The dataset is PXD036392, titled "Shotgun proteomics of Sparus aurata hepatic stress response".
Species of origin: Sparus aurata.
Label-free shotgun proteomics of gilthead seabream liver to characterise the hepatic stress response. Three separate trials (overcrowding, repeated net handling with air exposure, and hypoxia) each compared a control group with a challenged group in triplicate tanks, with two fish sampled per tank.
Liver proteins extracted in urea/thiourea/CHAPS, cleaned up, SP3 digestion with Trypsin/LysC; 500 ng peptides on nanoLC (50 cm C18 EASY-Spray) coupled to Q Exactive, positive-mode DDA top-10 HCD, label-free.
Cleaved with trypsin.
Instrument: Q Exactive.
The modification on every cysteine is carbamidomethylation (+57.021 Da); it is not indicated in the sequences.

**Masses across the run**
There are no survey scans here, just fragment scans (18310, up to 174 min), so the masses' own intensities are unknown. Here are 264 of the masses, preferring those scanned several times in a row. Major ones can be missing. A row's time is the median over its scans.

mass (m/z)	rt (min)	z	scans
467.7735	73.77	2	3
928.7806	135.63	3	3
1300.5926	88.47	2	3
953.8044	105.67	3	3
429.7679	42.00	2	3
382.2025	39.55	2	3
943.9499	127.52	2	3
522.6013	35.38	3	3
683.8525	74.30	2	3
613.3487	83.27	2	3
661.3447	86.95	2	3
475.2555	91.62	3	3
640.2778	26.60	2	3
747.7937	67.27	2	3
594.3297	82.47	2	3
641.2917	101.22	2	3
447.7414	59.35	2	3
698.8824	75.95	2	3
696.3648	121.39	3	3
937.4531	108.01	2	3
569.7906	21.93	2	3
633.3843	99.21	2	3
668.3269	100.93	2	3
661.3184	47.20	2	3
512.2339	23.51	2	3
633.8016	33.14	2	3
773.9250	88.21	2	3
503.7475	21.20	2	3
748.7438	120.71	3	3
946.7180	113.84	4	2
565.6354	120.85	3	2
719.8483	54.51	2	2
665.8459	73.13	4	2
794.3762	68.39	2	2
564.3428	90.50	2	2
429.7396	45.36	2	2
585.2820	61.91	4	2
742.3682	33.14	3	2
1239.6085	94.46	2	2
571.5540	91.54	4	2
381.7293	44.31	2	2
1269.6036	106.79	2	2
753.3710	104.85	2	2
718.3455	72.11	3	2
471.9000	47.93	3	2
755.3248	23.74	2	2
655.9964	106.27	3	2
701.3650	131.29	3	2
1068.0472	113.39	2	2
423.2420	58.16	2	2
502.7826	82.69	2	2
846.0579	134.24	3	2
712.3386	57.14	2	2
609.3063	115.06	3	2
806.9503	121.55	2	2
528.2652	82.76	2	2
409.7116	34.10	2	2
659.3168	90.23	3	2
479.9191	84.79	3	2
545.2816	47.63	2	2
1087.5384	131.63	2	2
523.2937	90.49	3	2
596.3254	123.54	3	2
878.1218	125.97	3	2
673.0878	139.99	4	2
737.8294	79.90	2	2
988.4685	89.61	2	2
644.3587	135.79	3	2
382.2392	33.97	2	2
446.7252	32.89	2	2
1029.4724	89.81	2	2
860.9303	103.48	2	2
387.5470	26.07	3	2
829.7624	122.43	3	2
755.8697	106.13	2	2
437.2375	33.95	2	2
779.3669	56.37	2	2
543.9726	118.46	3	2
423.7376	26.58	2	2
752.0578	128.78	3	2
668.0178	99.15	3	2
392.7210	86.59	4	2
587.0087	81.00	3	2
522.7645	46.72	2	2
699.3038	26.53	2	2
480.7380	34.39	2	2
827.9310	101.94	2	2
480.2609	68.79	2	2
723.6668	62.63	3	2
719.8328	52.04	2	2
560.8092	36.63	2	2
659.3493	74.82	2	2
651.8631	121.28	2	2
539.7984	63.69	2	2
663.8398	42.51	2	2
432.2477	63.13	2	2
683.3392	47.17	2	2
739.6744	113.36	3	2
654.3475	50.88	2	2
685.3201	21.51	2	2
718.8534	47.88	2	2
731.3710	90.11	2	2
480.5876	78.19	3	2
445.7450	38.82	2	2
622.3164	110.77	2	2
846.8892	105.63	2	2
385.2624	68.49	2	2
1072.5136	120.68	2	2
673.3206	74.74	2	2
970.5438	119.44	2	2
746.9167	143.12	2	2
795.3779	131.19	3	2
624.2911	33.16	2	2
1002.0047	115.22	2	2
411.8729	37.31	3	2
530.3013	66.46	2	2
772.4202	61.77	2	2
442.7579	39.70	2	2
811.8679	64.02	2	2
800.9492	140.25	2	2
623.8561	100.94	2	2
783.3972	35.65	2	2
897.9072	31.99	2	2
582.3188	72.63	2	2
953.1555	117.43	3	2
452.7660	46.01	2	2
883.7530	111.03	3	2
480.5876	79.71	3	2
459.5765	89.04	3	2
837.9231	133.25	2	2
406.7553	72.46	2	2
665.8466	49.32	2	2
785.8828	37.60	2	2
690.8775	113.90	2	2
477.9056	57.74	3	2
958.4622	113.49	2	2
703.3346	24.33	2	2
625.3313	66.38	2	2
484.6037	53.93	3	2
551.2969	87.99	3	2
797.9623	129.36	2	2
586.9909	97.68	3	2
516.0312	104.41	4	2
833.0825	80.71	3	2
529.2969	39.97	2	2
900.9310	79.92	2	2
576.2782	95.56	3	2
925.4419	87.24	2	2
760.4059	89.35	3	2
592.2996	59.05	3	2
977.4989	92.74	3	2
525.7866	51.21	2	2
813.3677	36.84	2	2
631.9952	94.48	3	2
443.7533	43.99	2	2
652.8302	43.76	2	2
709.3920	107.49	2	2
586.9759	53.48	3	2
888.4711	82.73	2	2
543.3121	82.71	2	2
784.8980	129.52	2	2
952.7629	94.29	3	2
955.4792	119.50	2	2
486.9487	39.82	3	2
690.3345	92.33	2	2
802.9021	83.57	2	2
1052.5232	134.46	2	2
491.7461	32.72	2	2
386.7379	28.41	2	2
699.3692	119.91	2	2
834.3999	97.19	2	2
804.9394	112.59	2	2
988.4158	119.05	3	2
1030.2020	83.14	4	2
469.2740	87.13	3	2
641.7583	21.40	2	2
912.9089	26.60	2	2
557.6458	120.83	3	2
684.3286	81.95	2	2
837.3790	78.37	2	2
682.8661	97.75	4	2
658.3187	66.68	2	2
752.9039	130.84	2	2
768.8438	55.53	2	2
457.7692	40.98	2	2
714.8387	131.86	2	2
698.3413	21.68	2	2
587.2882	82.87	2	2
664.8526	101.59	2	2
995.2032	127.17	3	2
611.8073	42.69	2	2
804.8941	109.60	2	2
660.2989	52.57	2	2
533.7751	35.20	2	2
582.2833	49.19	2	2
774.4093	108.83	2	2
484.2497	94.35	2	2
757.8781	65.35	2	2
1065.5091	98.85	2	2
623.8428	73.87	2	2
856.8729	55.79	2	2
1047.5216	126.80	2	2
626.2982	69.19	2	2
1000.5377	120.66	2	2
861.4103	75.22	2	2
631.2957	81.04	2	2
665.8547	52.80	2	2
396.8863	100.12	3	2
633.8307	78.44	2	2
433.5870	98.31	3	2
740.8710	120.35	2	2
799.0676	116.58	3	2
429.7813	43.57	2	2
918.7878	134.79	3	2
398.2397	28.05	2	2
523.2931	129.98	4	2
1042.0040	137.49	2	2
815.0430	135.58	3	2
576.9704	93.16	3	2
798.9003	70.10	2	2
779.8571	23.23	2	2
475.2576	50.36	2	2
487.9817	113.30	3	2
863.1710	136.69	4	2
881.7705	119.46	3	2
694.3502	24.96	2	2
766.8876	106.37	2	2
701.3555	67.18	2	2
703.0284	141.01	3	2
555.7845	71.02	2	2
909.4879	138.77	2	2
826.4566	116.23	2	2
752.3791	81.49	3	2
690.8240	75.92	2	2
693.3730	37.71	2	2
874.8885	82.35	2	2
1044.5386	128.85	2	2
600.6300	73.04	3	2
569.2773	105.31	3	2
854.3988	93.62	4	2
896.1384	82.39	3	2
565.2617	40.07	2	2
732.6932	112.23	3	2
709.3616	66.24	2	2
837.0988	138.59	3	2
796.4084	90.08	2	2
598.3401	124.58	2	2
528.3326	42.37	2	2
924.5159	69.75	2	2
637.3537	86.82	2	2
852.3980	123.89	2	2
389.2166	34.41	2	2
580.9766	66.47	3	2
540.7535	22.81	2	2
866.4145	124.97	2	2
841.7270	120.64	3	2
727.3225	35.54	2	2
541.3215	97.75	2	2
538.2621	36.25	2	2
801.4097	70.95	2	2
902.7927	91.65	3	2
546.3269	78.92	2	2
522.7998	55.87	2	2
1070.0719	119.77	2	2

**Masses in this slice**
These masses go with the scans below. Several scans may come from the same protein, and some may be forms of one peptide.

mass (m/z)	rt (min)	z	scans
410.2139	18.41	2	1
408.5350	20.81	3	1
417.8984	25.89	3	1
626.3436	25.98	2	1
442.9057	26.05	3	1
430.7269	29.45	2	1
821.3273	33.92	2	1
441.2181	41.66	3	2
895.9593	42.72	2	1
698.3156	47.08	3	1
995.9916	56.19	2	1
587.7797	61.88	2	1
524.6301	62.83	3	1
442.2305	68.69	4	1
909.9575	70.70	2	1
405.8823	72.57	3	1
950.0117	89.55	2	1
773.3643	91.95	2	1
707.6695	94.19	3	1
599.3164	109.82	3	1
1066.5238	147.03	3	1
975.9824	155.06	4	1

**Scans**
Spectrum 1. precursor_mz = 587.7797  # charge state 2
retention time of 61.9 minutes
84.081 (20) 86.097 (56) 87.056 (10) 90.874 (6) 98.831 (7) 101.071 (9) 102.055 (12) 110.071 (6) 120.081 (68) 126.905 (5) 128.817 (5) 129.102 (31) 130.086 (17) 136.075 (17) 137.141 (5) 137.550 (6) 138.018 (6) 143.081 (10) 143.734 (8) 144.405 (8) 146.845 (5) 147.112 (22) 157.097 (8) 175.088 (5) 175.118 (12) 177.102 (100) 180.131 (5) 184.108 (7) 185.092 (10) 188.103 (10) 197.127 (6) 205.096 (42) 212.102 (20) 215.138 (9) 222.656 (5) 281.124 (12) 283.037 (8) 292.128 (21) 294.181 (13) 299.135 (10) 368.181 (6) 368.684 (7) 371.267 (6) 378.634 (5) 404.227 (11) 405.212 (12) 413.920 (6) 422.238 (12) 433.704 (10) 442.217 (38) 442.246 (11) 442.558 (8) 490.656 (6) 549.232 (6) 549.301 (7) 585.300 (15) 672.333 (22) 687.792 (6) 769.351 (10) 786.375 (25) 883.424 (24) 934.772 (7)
Identified fragments: 84.081 is imm K-NH3, 87.056 is imm N, 101.071 is imm Q, 120.081 is imm F, 129.102 is y1-H2O, 130.086 is y1-NH3, 136.075 is imm Y, 147.112 is y1, 157.097 is internal-SP-CO, 177.102 is a2, 184.108 is internal-PN-CO, 185.092 is internal-SP, 205.096 is b2, 212.102 is internal-PN, 281.124 is internal-SPN-H2O, 292.128 is b3, 294.181 is y2, 299.135 is internal-SPN, 404.227 is y3-H2O, 405.212 is y3-NH3, 422.238 is y3, 433.704 is y7-NH3^2+, 442.217 is y7^2+, 585.300 is y4, 672.333 is y5, 769.351 is y6-NH3, 786.375 is y6, 883.424 is y7
Match: GFSPNSYQFK - near certain, 99%
Protein: Ig-like domain-containing protein (A0A671USN8)

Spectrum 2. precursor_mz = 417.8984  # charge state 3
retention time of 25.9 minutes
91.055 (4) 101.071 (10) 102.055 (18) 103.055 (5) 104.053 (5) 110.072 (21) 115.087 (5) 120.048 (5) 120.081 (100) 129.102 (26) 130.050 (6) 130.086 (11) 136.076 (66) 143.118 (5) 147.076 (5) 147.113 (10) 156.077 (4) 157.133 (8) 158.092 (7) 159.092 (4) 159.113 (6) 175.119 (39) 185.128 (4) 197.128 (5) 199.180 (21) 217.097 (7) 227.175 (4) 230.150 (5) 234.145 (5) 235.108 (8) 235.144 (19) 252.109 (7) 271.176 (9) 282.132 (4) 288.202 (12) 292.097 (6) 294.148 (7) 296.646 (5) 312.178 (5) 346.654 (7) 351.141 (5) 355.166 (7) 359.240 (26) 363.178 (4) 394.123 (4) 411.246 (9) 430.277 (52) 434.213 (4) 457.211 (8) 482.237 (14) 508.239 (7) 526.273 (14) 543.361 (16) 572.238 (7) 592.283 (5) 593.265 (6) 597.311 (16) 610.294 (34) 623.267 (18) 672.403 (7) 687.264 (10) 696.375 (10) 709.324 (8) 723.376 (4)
Identified fragments: 102.055 is imm E, 110.072 is imm H, 158.092 is y1-NH3, 175.119 is y1, 271.176 is y2-NH3, 282.132 is b5-NH3^2+, 288.202 is y2, 346.654 is b6-NH3^2+, 355.166 is b6^2+, 359.240 is y3, 363.178 is b3-NH3, 430.277 is y4, 434.213 is b4-NH3, 543.361 is y5, 672.403 is y6, 709.324 is b6
Match: KNHAEELAALR - near certain, 99%
Protein: Keratin 15 (krt94, A0A671TYG4) (or a close relative)

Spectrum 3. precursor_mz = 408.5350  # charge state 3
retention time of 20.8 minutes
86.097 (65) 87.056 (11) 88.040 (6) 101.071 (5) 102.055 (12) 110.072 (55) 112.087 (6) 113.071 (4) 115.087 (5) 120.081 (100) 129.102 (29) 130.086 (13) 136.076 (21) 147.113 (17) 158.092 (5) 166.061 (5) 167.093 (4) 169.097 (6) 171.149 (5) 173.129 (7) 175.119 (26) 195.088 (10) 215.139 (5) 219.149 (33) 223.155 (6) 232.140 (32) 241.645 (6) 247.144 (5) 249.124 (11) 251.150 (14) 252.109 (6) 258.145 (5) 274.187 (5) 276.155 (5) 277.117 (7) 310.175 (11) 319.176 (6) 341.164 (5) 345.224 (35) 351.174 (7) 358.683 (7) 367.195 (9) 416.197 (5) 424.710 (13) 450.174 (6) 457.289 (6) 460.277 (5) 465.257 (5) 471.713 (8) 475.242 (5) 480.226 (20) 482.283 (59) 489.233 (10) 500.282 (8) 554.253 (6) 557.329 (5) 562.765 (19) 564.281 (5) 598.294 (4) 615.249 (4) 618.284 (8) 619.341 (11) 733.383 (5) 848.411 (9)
Identified fragments: 86.097 is imm L/I, 87.056 is imm N, 88.040 is imm D, 102.055 is imm E, 110.072 is imm H, 112.087 is imm R-NH3, 120.081 is imm F, 158.092 is y1-NH3, 175.119 is y1, 219.149 is a2, 223.155 is internal-HL-CO, 232.140 is y2, 241.645 is y4^2+, 247.144 is b2, 249.124 is internal-FE-CO, 251.150 is internal-HL, 252.109 is internal-NH, 277.117 is internal-FE, 310.175 is y5^2+, 345.224 is y3, 358.683 is y6-NH3^2+, 367.195 is y6^2+, 416.197 is y7-NH3^2+, 424.710 is y7^2+, 465.257 is y4-NH3, 480.226 is y8-H2O^2+, 482.283 is y4, 489.233 is y8^2+, 554.253 is y9-NH3^2+, 562.765 is y9^2+, 619.341 is y5, 733.383 is y6, 848.411 is y7
Match: VFEDNHHLGR - near certain, 99%
Protein: Arachidonate 12-lipoxygenase, 12R-type-like (LOC115592157, A0A671WZH0)

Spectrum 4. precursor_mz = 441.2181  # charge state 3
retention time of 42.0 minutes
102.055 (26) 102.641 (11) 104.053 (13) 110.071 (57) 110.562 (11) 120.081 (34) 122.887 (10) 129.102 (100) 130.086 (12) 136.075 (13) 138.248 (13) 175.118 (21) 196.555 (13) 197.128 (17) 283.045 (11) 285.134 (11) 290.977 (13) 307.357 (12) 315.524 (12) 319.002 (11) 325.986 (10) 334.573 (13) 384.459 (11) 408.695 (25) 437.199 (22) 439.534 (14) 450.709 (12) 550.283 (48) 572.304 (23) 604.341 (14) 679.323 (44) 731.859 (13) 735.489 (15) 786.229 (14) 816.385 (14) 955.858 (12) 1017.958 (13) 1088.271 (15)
Identified fragments: 102.055 is imm E, 104.053 is imm M, 110.071 is imm H, 120.081 is imm F, 175.118 is y1, 408.695 is y6^2+, 437.199 is y3, 550.283 is y4, 679.323 is y5, 816.385 is y6
Match: TKFEHELMMR - near certain, 99%
Protein: Keratin 15 (krt94, A0A671TYG4) (or a close relative)

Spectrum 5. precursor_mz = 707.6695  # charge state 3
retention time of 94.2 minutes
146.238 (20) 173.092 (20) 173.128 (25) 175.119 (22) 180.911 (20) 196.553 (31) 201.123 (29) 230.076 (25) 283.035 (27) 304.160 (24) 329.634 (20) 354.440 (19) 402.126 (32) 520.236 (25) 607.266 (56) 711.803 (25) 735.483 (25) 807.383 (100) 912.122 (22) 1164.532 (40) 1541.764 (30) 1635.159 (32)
Identified fragments: 173.128 is internal-VT-CO, 175.119 is y1, 201.123 is internal-VT, 230.076 is b2, 304.160 is y2, 402.126 is b4, 520.236 is y4, 607.266 is y5, 807.383 is y7, 1164.532 is y10
Match: NDGDVTNKIDEIVTSSEER - very likely, 90%
Protein: Ig-like domain-containing protein (A0A671USN8)

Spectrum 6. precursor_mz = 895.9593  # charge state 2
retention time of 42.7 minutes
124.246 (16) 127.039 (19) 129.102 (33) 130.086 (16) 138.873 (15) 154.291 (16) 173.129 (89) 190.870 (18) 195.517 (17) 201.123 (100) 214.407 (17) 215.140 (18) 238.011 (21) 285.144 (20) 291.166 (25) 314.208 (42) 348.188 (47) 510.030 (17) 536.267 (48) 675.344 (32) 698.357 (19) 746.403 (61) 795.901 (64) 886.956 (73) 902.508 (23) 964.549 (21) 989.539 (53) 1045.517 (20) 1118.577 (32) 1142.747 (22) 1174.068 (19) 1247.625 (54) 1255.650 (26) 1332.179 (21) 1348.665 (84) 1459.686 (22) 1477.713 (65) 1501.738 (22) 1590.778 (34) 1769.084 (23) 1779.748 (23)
Identified fragments: 129.102 is y1-H2O, 130.086 is y1-NH3, 173.129 is a2, 201.123 is b2, 291.166 is y3, 314.208 is b3, 348.188 is y4, 536.267 is y6, 746.403 is y8, 795.901 is y15^2+, 886.956 is parent-H2O^2+, 902.508 is y9, 989.539 is y10, 1045.517 is b9, 1118.577 is y11, 1247.625 is y12, 1255.650 is b11, 1348.665 is y13, 1477.713 is y14
Match: SLLETEESRPISTGGSK - near certain, 99%
Protein: Keratin 15 (krt94, A0A671TYG4) (or a close relative)

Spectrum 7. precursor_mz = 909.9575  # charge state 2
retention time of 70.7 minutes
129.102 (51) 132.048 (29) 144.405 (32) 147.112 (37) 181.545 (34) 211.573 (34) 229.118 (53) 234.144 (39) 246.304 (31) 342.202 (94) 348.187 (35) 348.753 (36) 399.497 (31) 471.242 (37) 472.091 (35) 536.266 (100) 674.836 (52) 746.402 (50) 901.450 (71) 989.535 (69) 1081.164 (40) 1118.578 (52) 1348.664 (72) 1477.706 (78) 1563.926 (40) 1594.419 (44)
Compared with scan 6, this peptide measures about 28.00 Da heavier. The peaks in common include scan 6's y4, y6, y8, y10, y11, y13 and y14. Shifted by that mass: that scan's b2 to 229.118, b3 to 342.202.
Identified fragments: 129.102 is y1-H2O, 147.112 is y1, 229.118 is b2, 234.144 is y2, 342.202 is b3, 348.187 is y4, 471.242 is b4, 536.266 is y6, 674.836 is y13^2+, 746.402 is y8, 901.450 is parent-NH3^2+, 989.535 is y10, 1118.578 is y11, 1348.664 is y13, 1477.706 is y14
Match: [+27.9949]-SLLETEESRPISTGGSK - very likely, 90%
Protein: Keratin 15 (krt94, A0A671TYG4) (or a close relative)

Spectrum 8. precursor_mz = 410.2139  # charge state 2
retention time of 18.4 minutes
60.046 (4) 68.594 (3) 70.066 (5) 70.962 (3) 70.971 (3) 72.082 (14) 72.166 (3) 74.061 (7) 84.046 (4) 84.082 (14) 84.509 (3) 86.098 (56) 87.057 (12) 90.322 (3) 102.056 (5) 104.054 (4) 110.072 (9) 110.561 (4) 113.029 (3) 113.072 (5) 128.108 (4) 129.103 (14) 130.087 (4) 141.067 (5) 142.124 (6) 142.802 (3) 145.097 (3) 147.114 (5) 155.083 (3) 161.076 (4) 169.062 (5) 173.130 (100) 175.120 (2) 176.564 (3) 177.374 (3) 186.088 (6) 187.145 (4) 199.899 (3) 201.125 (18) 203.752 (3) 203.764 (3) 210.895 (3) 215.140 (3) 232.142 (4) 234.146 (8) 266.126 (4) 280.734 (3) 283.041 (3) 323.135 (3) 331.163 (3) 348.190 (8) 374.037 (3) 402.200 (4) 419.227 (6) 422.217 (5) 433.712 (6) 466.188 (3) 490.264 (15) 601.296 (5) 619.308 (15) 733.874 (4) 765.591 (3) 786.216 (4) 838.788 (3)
Identified fragments: 60.046 is a1, 84.046 is imm E-H2O, 84.082 is imm K-NH3, 86.098 is imm L/I, 87.057 is imm N, 102.056 is imm E, 129.103 is y1-H2O, 130.087 is y1-NH3, 147.114 is y1, 173.130 is a2, 186.088 is internal-AN, 201.125 is b2, 234.146 is y2, 331.163 is y3-NH3, 348.190 is y3, 402.200 is y4-NH3, 419.227 is y4, 490.264 is y5, 601.296 is y6-H2O, 619.308 is y6
Match: SLEAANSK - near certain, 99%
Protein: Keratin 15 (krt94, A0A671TYG4) (or a close relative)

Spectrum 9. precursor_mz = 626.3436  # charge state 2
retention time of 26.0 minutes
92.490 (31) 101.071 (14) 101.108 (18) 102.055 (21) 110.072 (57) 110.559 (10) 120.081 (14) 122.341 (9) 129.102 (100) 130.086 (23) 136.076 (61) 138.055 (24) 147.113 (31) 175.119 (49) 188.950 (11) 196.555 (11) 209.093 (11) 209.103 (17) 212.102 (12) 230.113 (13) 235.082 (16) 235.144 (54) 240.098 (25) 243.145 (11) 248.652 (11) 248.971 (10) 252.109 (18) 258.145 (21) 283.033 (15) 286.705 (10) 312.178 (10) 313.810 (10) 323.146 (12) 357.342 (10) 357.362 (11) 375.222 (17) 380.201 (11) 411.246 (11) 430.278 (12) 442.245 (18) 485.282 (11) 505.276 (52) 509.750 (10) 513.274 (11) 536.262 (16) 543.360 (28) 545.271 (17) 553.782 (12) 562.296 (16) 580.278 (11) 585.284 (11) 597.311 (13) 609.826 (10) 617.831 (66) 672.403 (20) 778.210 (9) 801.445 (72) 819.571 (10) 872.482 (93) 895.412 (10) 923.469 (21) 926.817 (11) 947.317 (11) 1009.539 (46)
Same neutral mass as scan 2, in a different charge state and at about the same time. The peaks in common include that scan's y1, y4, y5 and y6.
Identified fragments: 101.108 is a1, 102.055 is imm E, 110.072 is imm H, 175.119 is y1, 209.103 is internal-HA, 243.145 is b2, 252.109 is internal-NH, 323.146 is internal-NHA, 380.201 is b3, 430.278 is y4, 505.276 is y9^2+, 543.360 is y5, 553.782 is y10-NH3^2+, 562.296 is y10^2+, 580.278 is b5, 617.831 is parent-NH3^2+, 672.403 is y6, 801.445 is y7, 872.482 is y8, 1009.539 is y9
Match: KNHAEELAALR - near certain, 99%
Protein: Keratin 15 (krt94, A0A671TYG4) (or a close relative)

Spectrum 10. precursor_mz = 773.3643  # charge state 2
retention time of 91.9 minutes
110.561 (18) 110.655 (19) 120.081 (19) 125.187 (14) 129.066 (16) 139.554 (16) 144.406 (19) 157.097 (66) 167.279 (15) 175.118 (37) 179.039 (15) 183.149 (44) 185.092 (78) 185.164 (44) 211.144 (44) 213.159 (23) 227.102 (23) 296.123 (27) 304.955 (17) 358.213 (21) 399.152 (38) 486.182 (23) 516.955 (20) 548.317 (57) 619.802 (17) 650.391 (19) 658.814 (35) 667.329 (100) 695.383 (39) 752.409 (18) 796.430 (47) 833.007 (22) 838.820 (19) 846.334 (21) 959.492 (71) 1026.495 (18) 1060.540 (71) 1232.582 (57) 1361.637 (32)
Identified fragments: 120.081 is imm F, 157.097 is a2, 175.118 is y1, 183.149 is internal-PI-CO, 185.092 is b2, 211.144 is internal-PI, 227.102 is internal-PE, 296.123 is b3-H2O, 358.213 is internal-FPI, 399.152 is internal-PEGD, 486.182 is b5, 548.317 is y4, 695.383 is y5, 796.430 is y6, 959.492 is y7, 1060.540 is y8, 1232.582 is y10, 1361.637 is y11
Match: SPEGDTYTFPIYR - near certain, 99%
Protein: Arachidonate 12-lipoxygenase, 12R-type-like (LOC115592157, A0A671WZH0)

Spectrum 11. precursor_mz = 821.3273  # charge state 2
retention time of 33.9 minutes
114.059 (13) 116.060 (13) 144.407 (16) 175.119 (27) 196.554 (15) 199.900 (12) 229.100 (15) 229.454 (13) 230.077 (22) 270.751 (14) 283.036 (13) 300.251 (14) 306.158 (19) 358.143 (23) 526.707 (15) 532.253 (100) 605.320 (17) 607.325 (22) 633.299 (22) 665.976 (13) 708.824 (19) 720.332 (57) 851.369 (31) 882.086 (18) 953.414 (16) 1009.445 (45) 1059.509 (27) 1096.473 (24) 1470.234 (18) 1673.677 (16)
Identified fragments: 175.119 is y1, 230.077 is b2, 306.158 is y2, 358.143 is internal-PEM, 532.253 is y4, 633.299 is y5, 720.332 is y6, 851.369 is y7, 1009.445 is y9, 1096.473 is y10
Match: NDSDNSGTMSTPEMR - near certain, 99%
Protein: calpain-2 (LOC115583005, A0A671UTC0)

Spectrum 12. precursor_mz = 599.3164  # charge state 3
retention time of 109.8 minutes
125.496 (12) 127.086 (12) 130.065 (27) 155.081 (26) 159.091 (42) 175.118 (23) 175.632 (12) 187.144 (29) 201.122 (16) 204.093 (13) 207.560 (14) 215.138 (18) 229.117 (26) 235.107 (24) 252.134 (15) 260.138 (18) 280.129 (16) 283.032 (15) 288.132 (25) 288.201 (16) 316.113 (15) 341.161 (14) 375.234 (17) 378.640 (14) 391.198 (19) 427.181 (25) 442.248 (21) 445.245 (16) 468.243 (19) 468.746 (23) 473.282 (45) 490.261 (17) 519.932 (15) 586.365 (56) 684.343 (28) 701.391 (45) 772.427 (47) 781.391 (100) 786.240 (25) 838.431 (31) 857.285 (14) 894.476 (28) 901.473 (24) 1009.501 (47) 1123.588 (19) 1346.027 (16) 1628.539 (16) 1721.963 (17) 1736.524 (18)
Identified fragments: 155.081 is b2-H2O, 159.091 is imm W, 175.118 is y1, 288.201 is y2, 375.234 is y3, 391.198 is y7^2+, 490.261 is y4, 684.343 is y6, 781.391 is y7, 894.476 is y8, 1009.501 is y9
Match: ATTWTLIDLPGHDSLR - near certain, 99%
Protein: Signal recognition particle receptor subunit beta (srprb, A0A671VLV8)

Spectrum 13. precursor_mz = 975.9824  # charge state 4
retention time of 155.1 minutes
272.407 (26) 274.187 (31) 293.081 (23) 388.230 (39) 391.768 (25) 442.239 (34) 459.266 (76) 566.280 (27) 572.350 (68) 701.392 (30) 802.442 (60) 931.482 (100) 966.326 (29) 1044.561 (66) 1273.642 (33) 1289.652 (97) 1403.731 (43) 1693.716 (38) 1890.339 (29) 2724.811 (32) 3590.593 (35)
Identified fragments: 274.187 is y2, 388.230 is y3, 442.239 is y4-NH3, 459.266 is y4, 572.350 is y5, 701.392 is y6, 802.442 is y7, 931.482 is y8, 1044.561 is y9, 1289.652 is y11
Match: GALENTLADTEGRYSAMLAGFQTTINMLETELANVR - very likely, 90%
Protein: Keratin 15 (krt94, A0A671TYG4) (or a close relative)

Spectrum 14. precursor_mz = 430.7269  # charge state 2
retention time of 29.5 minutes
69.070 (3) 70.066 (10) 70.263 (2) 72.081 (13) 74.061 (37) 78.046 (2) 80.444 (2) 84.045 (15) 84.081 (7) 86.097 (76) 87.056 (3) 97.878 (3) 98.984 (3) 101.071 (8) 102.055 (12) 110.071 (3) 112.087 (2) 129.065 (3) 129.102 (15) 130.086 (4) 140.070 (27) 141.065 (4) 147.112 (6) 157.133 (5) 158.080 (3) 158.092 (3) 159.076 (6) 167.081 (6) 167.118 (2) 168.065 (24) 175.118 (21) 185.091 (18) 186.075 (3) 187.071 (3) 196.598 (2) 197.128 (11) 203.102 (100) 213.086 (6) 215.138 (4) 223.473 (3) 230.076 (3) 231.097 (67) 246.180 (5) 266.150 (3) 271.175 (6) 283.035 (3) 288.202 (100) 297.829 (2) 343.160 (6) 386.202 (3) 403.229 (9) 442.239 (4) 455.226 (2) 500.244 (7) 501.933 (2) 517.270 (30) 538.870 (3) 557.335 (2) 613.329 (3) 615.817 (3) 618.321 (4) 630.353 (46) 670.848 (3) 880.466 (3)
Identified fragments: 74.061 is a1, 84.045 is imm E-H2O, 86.097 is imm L/I, 87.056 is imm N, 102.055 is imm E, 112.087 is imm R-NH3, 158.092 is y1-NH3, 175.118 is y1, 203.102 is a2, 213.086 is b2-H2O, 230.076 is internal-ND, 231.097 is b2, 271.175 is y2-NH3, 288.202 is y2, 343.160 is internal-IND, 386.202 is y3-NH3, 403.229 is y3, 500.244 is y4-NH3, 517.270 is y4, 613.329 is y5-NH3, 630.353 is y5
Match: TEINDLR - near certain, 99%
Protein: Keratin 15 (krt94, A0A671TYG4) (or a close relative)

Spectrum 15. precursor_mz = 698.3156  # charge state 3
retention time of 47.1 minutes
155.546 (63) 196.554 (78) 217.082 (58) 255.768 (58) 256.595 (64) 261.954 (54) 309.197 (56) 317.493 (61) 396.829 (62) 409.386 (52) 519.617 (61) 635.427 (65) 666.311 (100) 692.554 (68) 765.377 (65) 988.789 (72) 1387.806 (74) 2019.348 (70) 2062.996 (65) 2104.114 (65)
Identified fragments: none
Match: no reliable match

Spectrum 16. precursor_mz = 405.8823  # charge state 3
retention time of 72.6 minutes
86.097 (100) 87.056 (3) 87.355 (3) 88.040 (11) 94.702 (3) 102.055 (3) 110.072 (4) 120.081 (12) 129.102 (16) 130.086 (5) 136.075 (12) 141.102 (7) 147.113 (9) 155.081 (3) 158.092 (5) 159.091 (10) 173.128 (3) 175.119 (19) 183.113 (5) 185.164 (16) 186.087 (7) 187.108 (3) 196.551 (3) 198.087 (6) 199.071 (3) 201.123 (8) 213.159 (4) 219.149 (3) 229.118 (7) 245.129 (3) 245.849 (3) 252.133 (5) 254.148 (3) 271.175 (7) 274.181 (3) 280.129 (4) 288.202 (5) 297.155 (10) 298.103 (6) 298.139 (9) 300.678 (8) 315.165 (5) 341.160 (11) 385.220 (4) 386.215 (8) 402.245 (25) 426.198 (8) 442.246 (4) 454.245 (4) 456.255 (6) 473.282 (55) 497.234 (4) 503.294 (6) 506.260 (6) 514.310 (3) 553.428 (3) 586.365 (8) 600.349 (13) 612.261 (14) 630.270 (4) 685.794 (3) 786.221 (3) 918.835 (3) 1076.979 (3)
Identified fragments: 86.097 is imm L/I, 87.056 is imm N, 88.040 is imm D, 102.055 is imm E, 158.092 is y1-NH3, 175.119 is y1, 186.087 is internal-AN, 187.108 is internal-SV, 198.087 is b2-H2O, 199.071 is b2-NH3, 201.123 is internal-VE-CO, 229.118 is internal-VE, 271.175 is y2-NH3, 288.202 is y2, 297.155 is b3-H2O, 298.139 is b3-NH3, 315.165 is b3, 385.220 is y3-NH3, 402.245 is y3, 426.198 is b4-H2O, 456.255 is y4-NH3, 473.282 is y4, 497.234 is b5-H2O, 586.365 is y5, 612.261 is b6-H2O, 630.270 is b6
Match: QSVEADIANLR - near certain, 99%
Protein: Keratin 15 (krt94, A0A671TYG4) (or a close relative)

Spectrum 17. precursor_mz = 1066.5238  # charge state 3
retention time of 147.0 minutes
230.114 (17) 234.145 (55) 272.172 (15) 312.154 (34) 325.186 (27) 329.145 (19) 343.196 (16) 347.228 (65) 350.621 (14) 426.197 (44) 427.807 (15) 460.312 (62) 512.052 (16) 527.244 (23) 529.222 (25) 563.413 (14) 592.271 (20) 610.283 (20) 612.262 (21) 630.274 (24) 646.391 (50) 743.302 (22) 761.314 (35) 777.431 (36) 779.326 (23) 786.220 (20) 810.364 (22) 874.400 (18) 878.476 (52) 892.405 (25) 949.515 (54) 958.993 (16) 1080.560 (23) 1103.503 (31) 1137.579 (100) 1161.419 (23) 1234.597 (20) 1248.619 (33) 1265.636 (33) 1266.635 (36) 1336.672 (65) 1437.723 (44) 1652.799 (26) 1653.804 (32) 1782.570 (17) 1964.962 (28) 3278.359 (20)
Identified fragments: 230.114 is internal-QT, 234.145 is y2, 312.154 is internal-PDV, 325.186 is internal-LQT-H2O, 329.145 is b4-H2O, 343.196 is internal-LQT, 347.228 is y3, 426.197 is internal-PDVN, 460.312 is y4, 527.244 is internal-PDVNT, 529.222 is b6-H2O, 630.274 is b7-H2O, 646.391 is y5, 761.314 is b8-H2O, 777.431 is y6, 779.326 is b8, 874.400 is b9-H2O, 878.476 is y7, 892.405 is b9, 949.515 is y8, 1080.560 is y9, 1103.503 is b11-H2O, 1137.579 is y10, 1234.597 is b12, 1248.619 is y11-NH3, 1265.636 is y11, 1266.635 is y23-H2O^2+, 1336.672 is y12, 1437.723 is y13, 1652.799 is y15, 1653.804 is y15 isotope
Match: GTTSEATMLQTLPDVNTTAQGMATMWLLSK - near certain, 99%
Protein: Arachidonate 12-lipoxygenase, 12R-type-like (LOC115592157, A0A671WZH0)

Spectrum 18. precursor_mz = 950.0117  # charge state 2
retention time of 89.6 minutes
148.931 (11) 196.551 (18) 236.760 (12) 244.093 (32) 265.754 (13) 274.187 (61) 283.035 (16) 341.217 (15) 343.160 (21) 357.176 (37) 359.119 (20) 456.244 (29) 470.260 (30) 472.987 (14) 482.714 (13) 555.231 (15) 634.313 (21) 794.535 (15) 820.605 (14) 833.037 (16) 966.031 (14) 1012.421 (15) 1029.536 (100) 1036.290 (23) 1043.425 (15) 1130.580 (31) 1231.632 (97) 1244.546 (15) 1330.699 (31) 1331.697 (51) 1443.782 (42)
Identified fragments: 244.093 is internal-DGA, 274.187 is y2, 343.160 is b4, 357.176 is internal-DGAI, 456.244 is b5, 634.313 is y6, 1029.536 is y10, 1130.580 is y11, 1231.632 is y12, 1330.699 is y13, 1443.782 is y14
Match: VDGAILVTTPQAVSTGDVR - very likely, 90%
Protein: Nucleotide binding protein 2 (MinD homolog, E. coli) (NUBP2, A0A671WJT0)

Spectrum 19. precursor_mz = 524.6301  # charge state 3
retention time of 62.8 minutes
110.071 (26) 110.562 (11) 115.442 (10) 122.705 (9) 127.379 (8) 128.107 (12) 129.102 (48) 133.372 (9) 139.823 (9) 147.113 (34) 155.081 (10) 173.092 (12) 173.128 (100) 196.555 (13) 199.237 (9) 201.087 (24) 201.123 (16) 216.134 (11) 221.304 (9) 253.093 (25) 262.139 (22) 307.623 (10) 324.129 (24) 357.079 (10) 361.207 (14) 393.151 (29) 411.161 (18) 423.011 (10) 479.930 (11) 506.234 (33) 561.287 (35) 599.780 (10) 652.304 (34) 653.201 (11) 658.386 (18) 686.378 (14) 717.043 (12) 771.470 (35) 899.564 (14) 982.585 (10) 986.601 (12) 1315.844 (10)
Relative to scan 8, this peptide measures about 752.46 Da heavier. Recurring here: scan 8's b2. Shifted by that mass: that scan's y1 to 899.564 (y7 here), y2 to 986.601 (y8 here).
Identified fragments: 173.128 is a2, 201.123 is b2, 658.386 is y5, 686.378 is y12^2+, 771.470 is y6, 899.564 is y7, 986.601 is y8
Match: SLEAANSKLEIQIR - very likely, 90%
Protein: Keratin 15 (krt94, A0A671TYG4) (or a close relative)
Probable second peptide in the scan: DHASIQMNIAEVDK/3 at m/z 524.26, with 147.113 is y1, 253.093 is b2, 262.139 is y2, 324.129 is b3, 361.207 is y3, 411.161 is b4, 561.287 is y5, 652.304 is b6

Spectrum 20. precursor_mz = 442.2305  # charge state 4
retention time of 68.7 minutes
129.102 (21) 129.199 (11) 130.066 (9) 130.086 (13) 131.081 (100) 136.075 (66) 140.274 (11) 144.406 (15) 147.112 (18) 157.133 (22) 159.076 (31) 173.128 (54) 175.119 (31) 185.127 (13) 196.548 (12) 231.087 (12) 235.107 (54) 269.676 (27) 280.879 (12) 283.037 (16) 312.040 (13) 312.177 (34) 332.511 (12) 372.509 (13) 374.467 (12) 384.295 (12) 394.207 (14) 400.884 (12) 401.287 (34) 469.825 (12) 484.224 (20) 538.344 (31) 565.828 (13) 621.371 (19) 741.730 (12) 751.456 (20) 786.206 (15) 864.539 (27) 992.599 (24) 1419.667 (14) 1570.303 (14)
Identified fragments: 131.081 is a2, 159.076 is b2, 175.119 is y1, 269.676 is y4^2+, 401.287 is y3, 538.344 is y4, 751.456 is y6, 864.539 is y7, 992.599 is y8
Match: SADFSEHQLNVHLLR - near certain, 99%
Protein: Arachidonate 12-lipoxygenase, 12R-type-like (LOC115592157, A0A671WZH0)

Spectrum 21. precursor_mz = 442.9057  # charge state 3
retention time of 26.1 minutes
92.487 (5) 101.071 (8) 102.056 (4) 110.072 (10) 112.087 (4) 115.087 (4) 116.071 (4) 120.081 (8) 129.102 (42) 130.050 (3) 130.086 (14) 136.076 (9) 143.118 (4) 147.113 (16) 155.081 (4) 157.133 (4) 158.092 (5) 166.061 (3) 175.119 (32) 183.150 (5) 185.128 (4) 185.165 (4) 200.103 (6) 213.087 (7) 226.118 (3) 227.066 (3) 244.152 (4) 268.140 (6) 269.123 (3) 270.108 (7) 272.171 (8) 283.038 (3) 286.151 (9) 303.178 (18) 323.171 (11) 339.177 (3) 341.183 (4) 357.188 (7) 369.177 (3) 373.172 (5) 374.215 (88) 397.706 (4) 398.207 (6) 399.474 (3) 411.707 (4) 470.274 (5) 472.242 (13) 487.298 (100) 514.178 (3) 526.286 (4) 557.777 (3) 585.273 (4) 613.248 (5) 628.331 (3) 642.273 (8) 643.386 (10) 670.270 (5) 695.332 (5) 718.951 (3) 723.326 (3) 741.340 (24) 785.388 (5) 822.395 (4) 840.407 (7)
Identified fragments: 101.071 is imm Q, 102.056 is imm E, 112.087 is imm R-NH3, 157.133 is internal-IA-CO, 158.092 is y1-NH3, 175.119 is y1, 185.128 is internal-IA, 200.103 is internal-AQ, 213.087 is internal-DP, 244.152 is y4^2+, 270.108 is internal-PDG, 286.151 is y2-NH3, 303.178 is y2, 357.188 is y3-NH3, 369.177 is internal-PDGV, 373.172 is internal-KED, 374.215 is y3, 411.707 is b8-H2O^2+, 470.274 is y4-NH3, 472.242 is b4, 487.298 is y4, 643.386 is y6, 723.326 is b7-H2O, 741.340 is b7, 822.395 is b8-H2O, 840.407 is b8
Match: VKEDPDGVIAQR - very likely, 95%
Protein: Heterogeneous nuclear ribonucleoprotein M (HNRNPM, A0A671YYM3)

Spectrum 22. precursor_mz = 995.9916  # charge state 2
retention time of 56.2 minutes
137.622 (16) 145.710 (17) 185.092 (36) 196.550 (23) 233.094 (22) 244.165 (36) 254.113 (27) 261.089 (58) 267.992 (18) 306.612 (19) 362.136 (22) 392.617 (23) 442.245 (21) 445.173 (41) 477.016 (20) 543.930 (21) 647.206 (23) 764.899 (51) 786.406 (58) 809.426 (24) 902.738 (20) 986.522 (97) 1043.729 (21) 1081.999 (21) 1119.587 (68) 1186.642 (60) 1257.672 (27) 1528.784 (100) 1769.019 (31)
Identified fragments: 185.092 is internal-PS, 233.094 is a2, 244.165 is y2, 261.089 is b2, 362.136 is b3, 445.173 is b4-H2O, 764.899 is y15^2+, 786.406 is y7, 986.522 is y9, 1186.642 is y11, 1257.672 is y12, 1528.784 is y15
Match: METTPSSASISISQQQAPK - very likely, 90%
Protein: LIM domain containing preferred translocation partner in lipoma (LPP, A0A671UR65)

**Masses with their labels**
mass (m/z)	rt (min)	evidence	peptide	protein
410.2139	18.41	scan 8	SLEAANSK	krt94 (or a close relative)
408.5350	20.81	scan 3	VFEDNHHLGR	Arachidonate 12-lipoxygenase, 12R-type-like (A0A671WZH0)
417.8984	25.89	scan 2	KNHAEELAALR	krt94 (or a close relative)
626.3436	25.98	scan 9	KNHAEELAALR	krt94 (or a close relative)
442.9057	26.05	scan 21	VKEDPDGVIAQR	HNRNPM
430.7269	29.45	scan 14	TEINDLR	krt94 (or a close relative)
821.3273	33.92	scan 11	NDSDNSGTMSTPEMR	calpain-2 (A0A671UTC0)
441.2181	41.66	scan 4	TKFEHELMMR	krt94 (or a close relative)
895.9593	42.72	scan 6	SLLETEESRPISTGGSK	krt94 (or a close relative)
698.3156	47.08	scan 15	unknown	-
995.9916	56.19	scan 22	METTPSSASISISQQQAPK	LPP
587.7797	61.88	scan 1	GFSPNSYQFK	Ig-like domain-containing protein (A0A671USN8)
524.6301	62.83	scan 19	SLEAANSKLEIQIR	krt94 (or a close relative)
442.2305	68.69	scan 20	SADFSEHQLNVHLLR	Arachidonate 12-lipoxygenase, 12R-type-like (A0A671WZH0)
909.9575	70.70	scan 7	[+27.9949]-SLLETEESRPISTGGSK	krt94 (or a close relative)
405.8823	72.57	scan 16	QSVEADIANLR	krt94 (or a close relative)
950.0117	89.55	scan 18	VDGAILVTTPQAVSTGDVR	NUBP2
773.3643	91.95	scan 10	SPEGDTYTFPIYR	Arachidonate 12-lipoxygenase, 12R-type-like (A0A671WZH0)
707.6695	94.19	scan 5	NDGDVTNKIDEIVTSSEER	Ig-like domain-containing protein (A0A671USN8)
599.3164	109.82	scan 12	ATTWTLIDLPGHDSLR	srprb
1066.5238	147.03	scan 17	GTTSEATMLQTLPDVNTTAQGMATMWLLSK	Arachidonate 12-lipoxygenase, 12R-type-like (A0A671WZH0)
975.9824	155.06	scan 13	GALENTLADTEGRYSAMLAGFQTTINMLETELANVR	krt94 (or a close relative)

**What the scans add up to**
- Scans 1 and 5: 2 peptides of Ig-like domain-containing protein (A0A671USN8). These scans cover residues 266-275 and 279-297 of its 582 residues.
- Scans 2, 4, 6, 7, 8, 9, 13, 14, 16 and 19: 8 peptides of Keratin 15 (krt94, A0A671TYG4). These scans cover residues 106-119, 173-193, 222-232, 300-306, 324-359 and 388-404 of its 416 residues.
- Scans 3, 10, 17 and 20: 4 peptides of Arachidonate 12-lipoxygenase, 12R-type-like (LOC115592157, A0A671WZH0). These scans cover residues 93-105, 123-132, 356-370 and 577-606 of its 670 residues.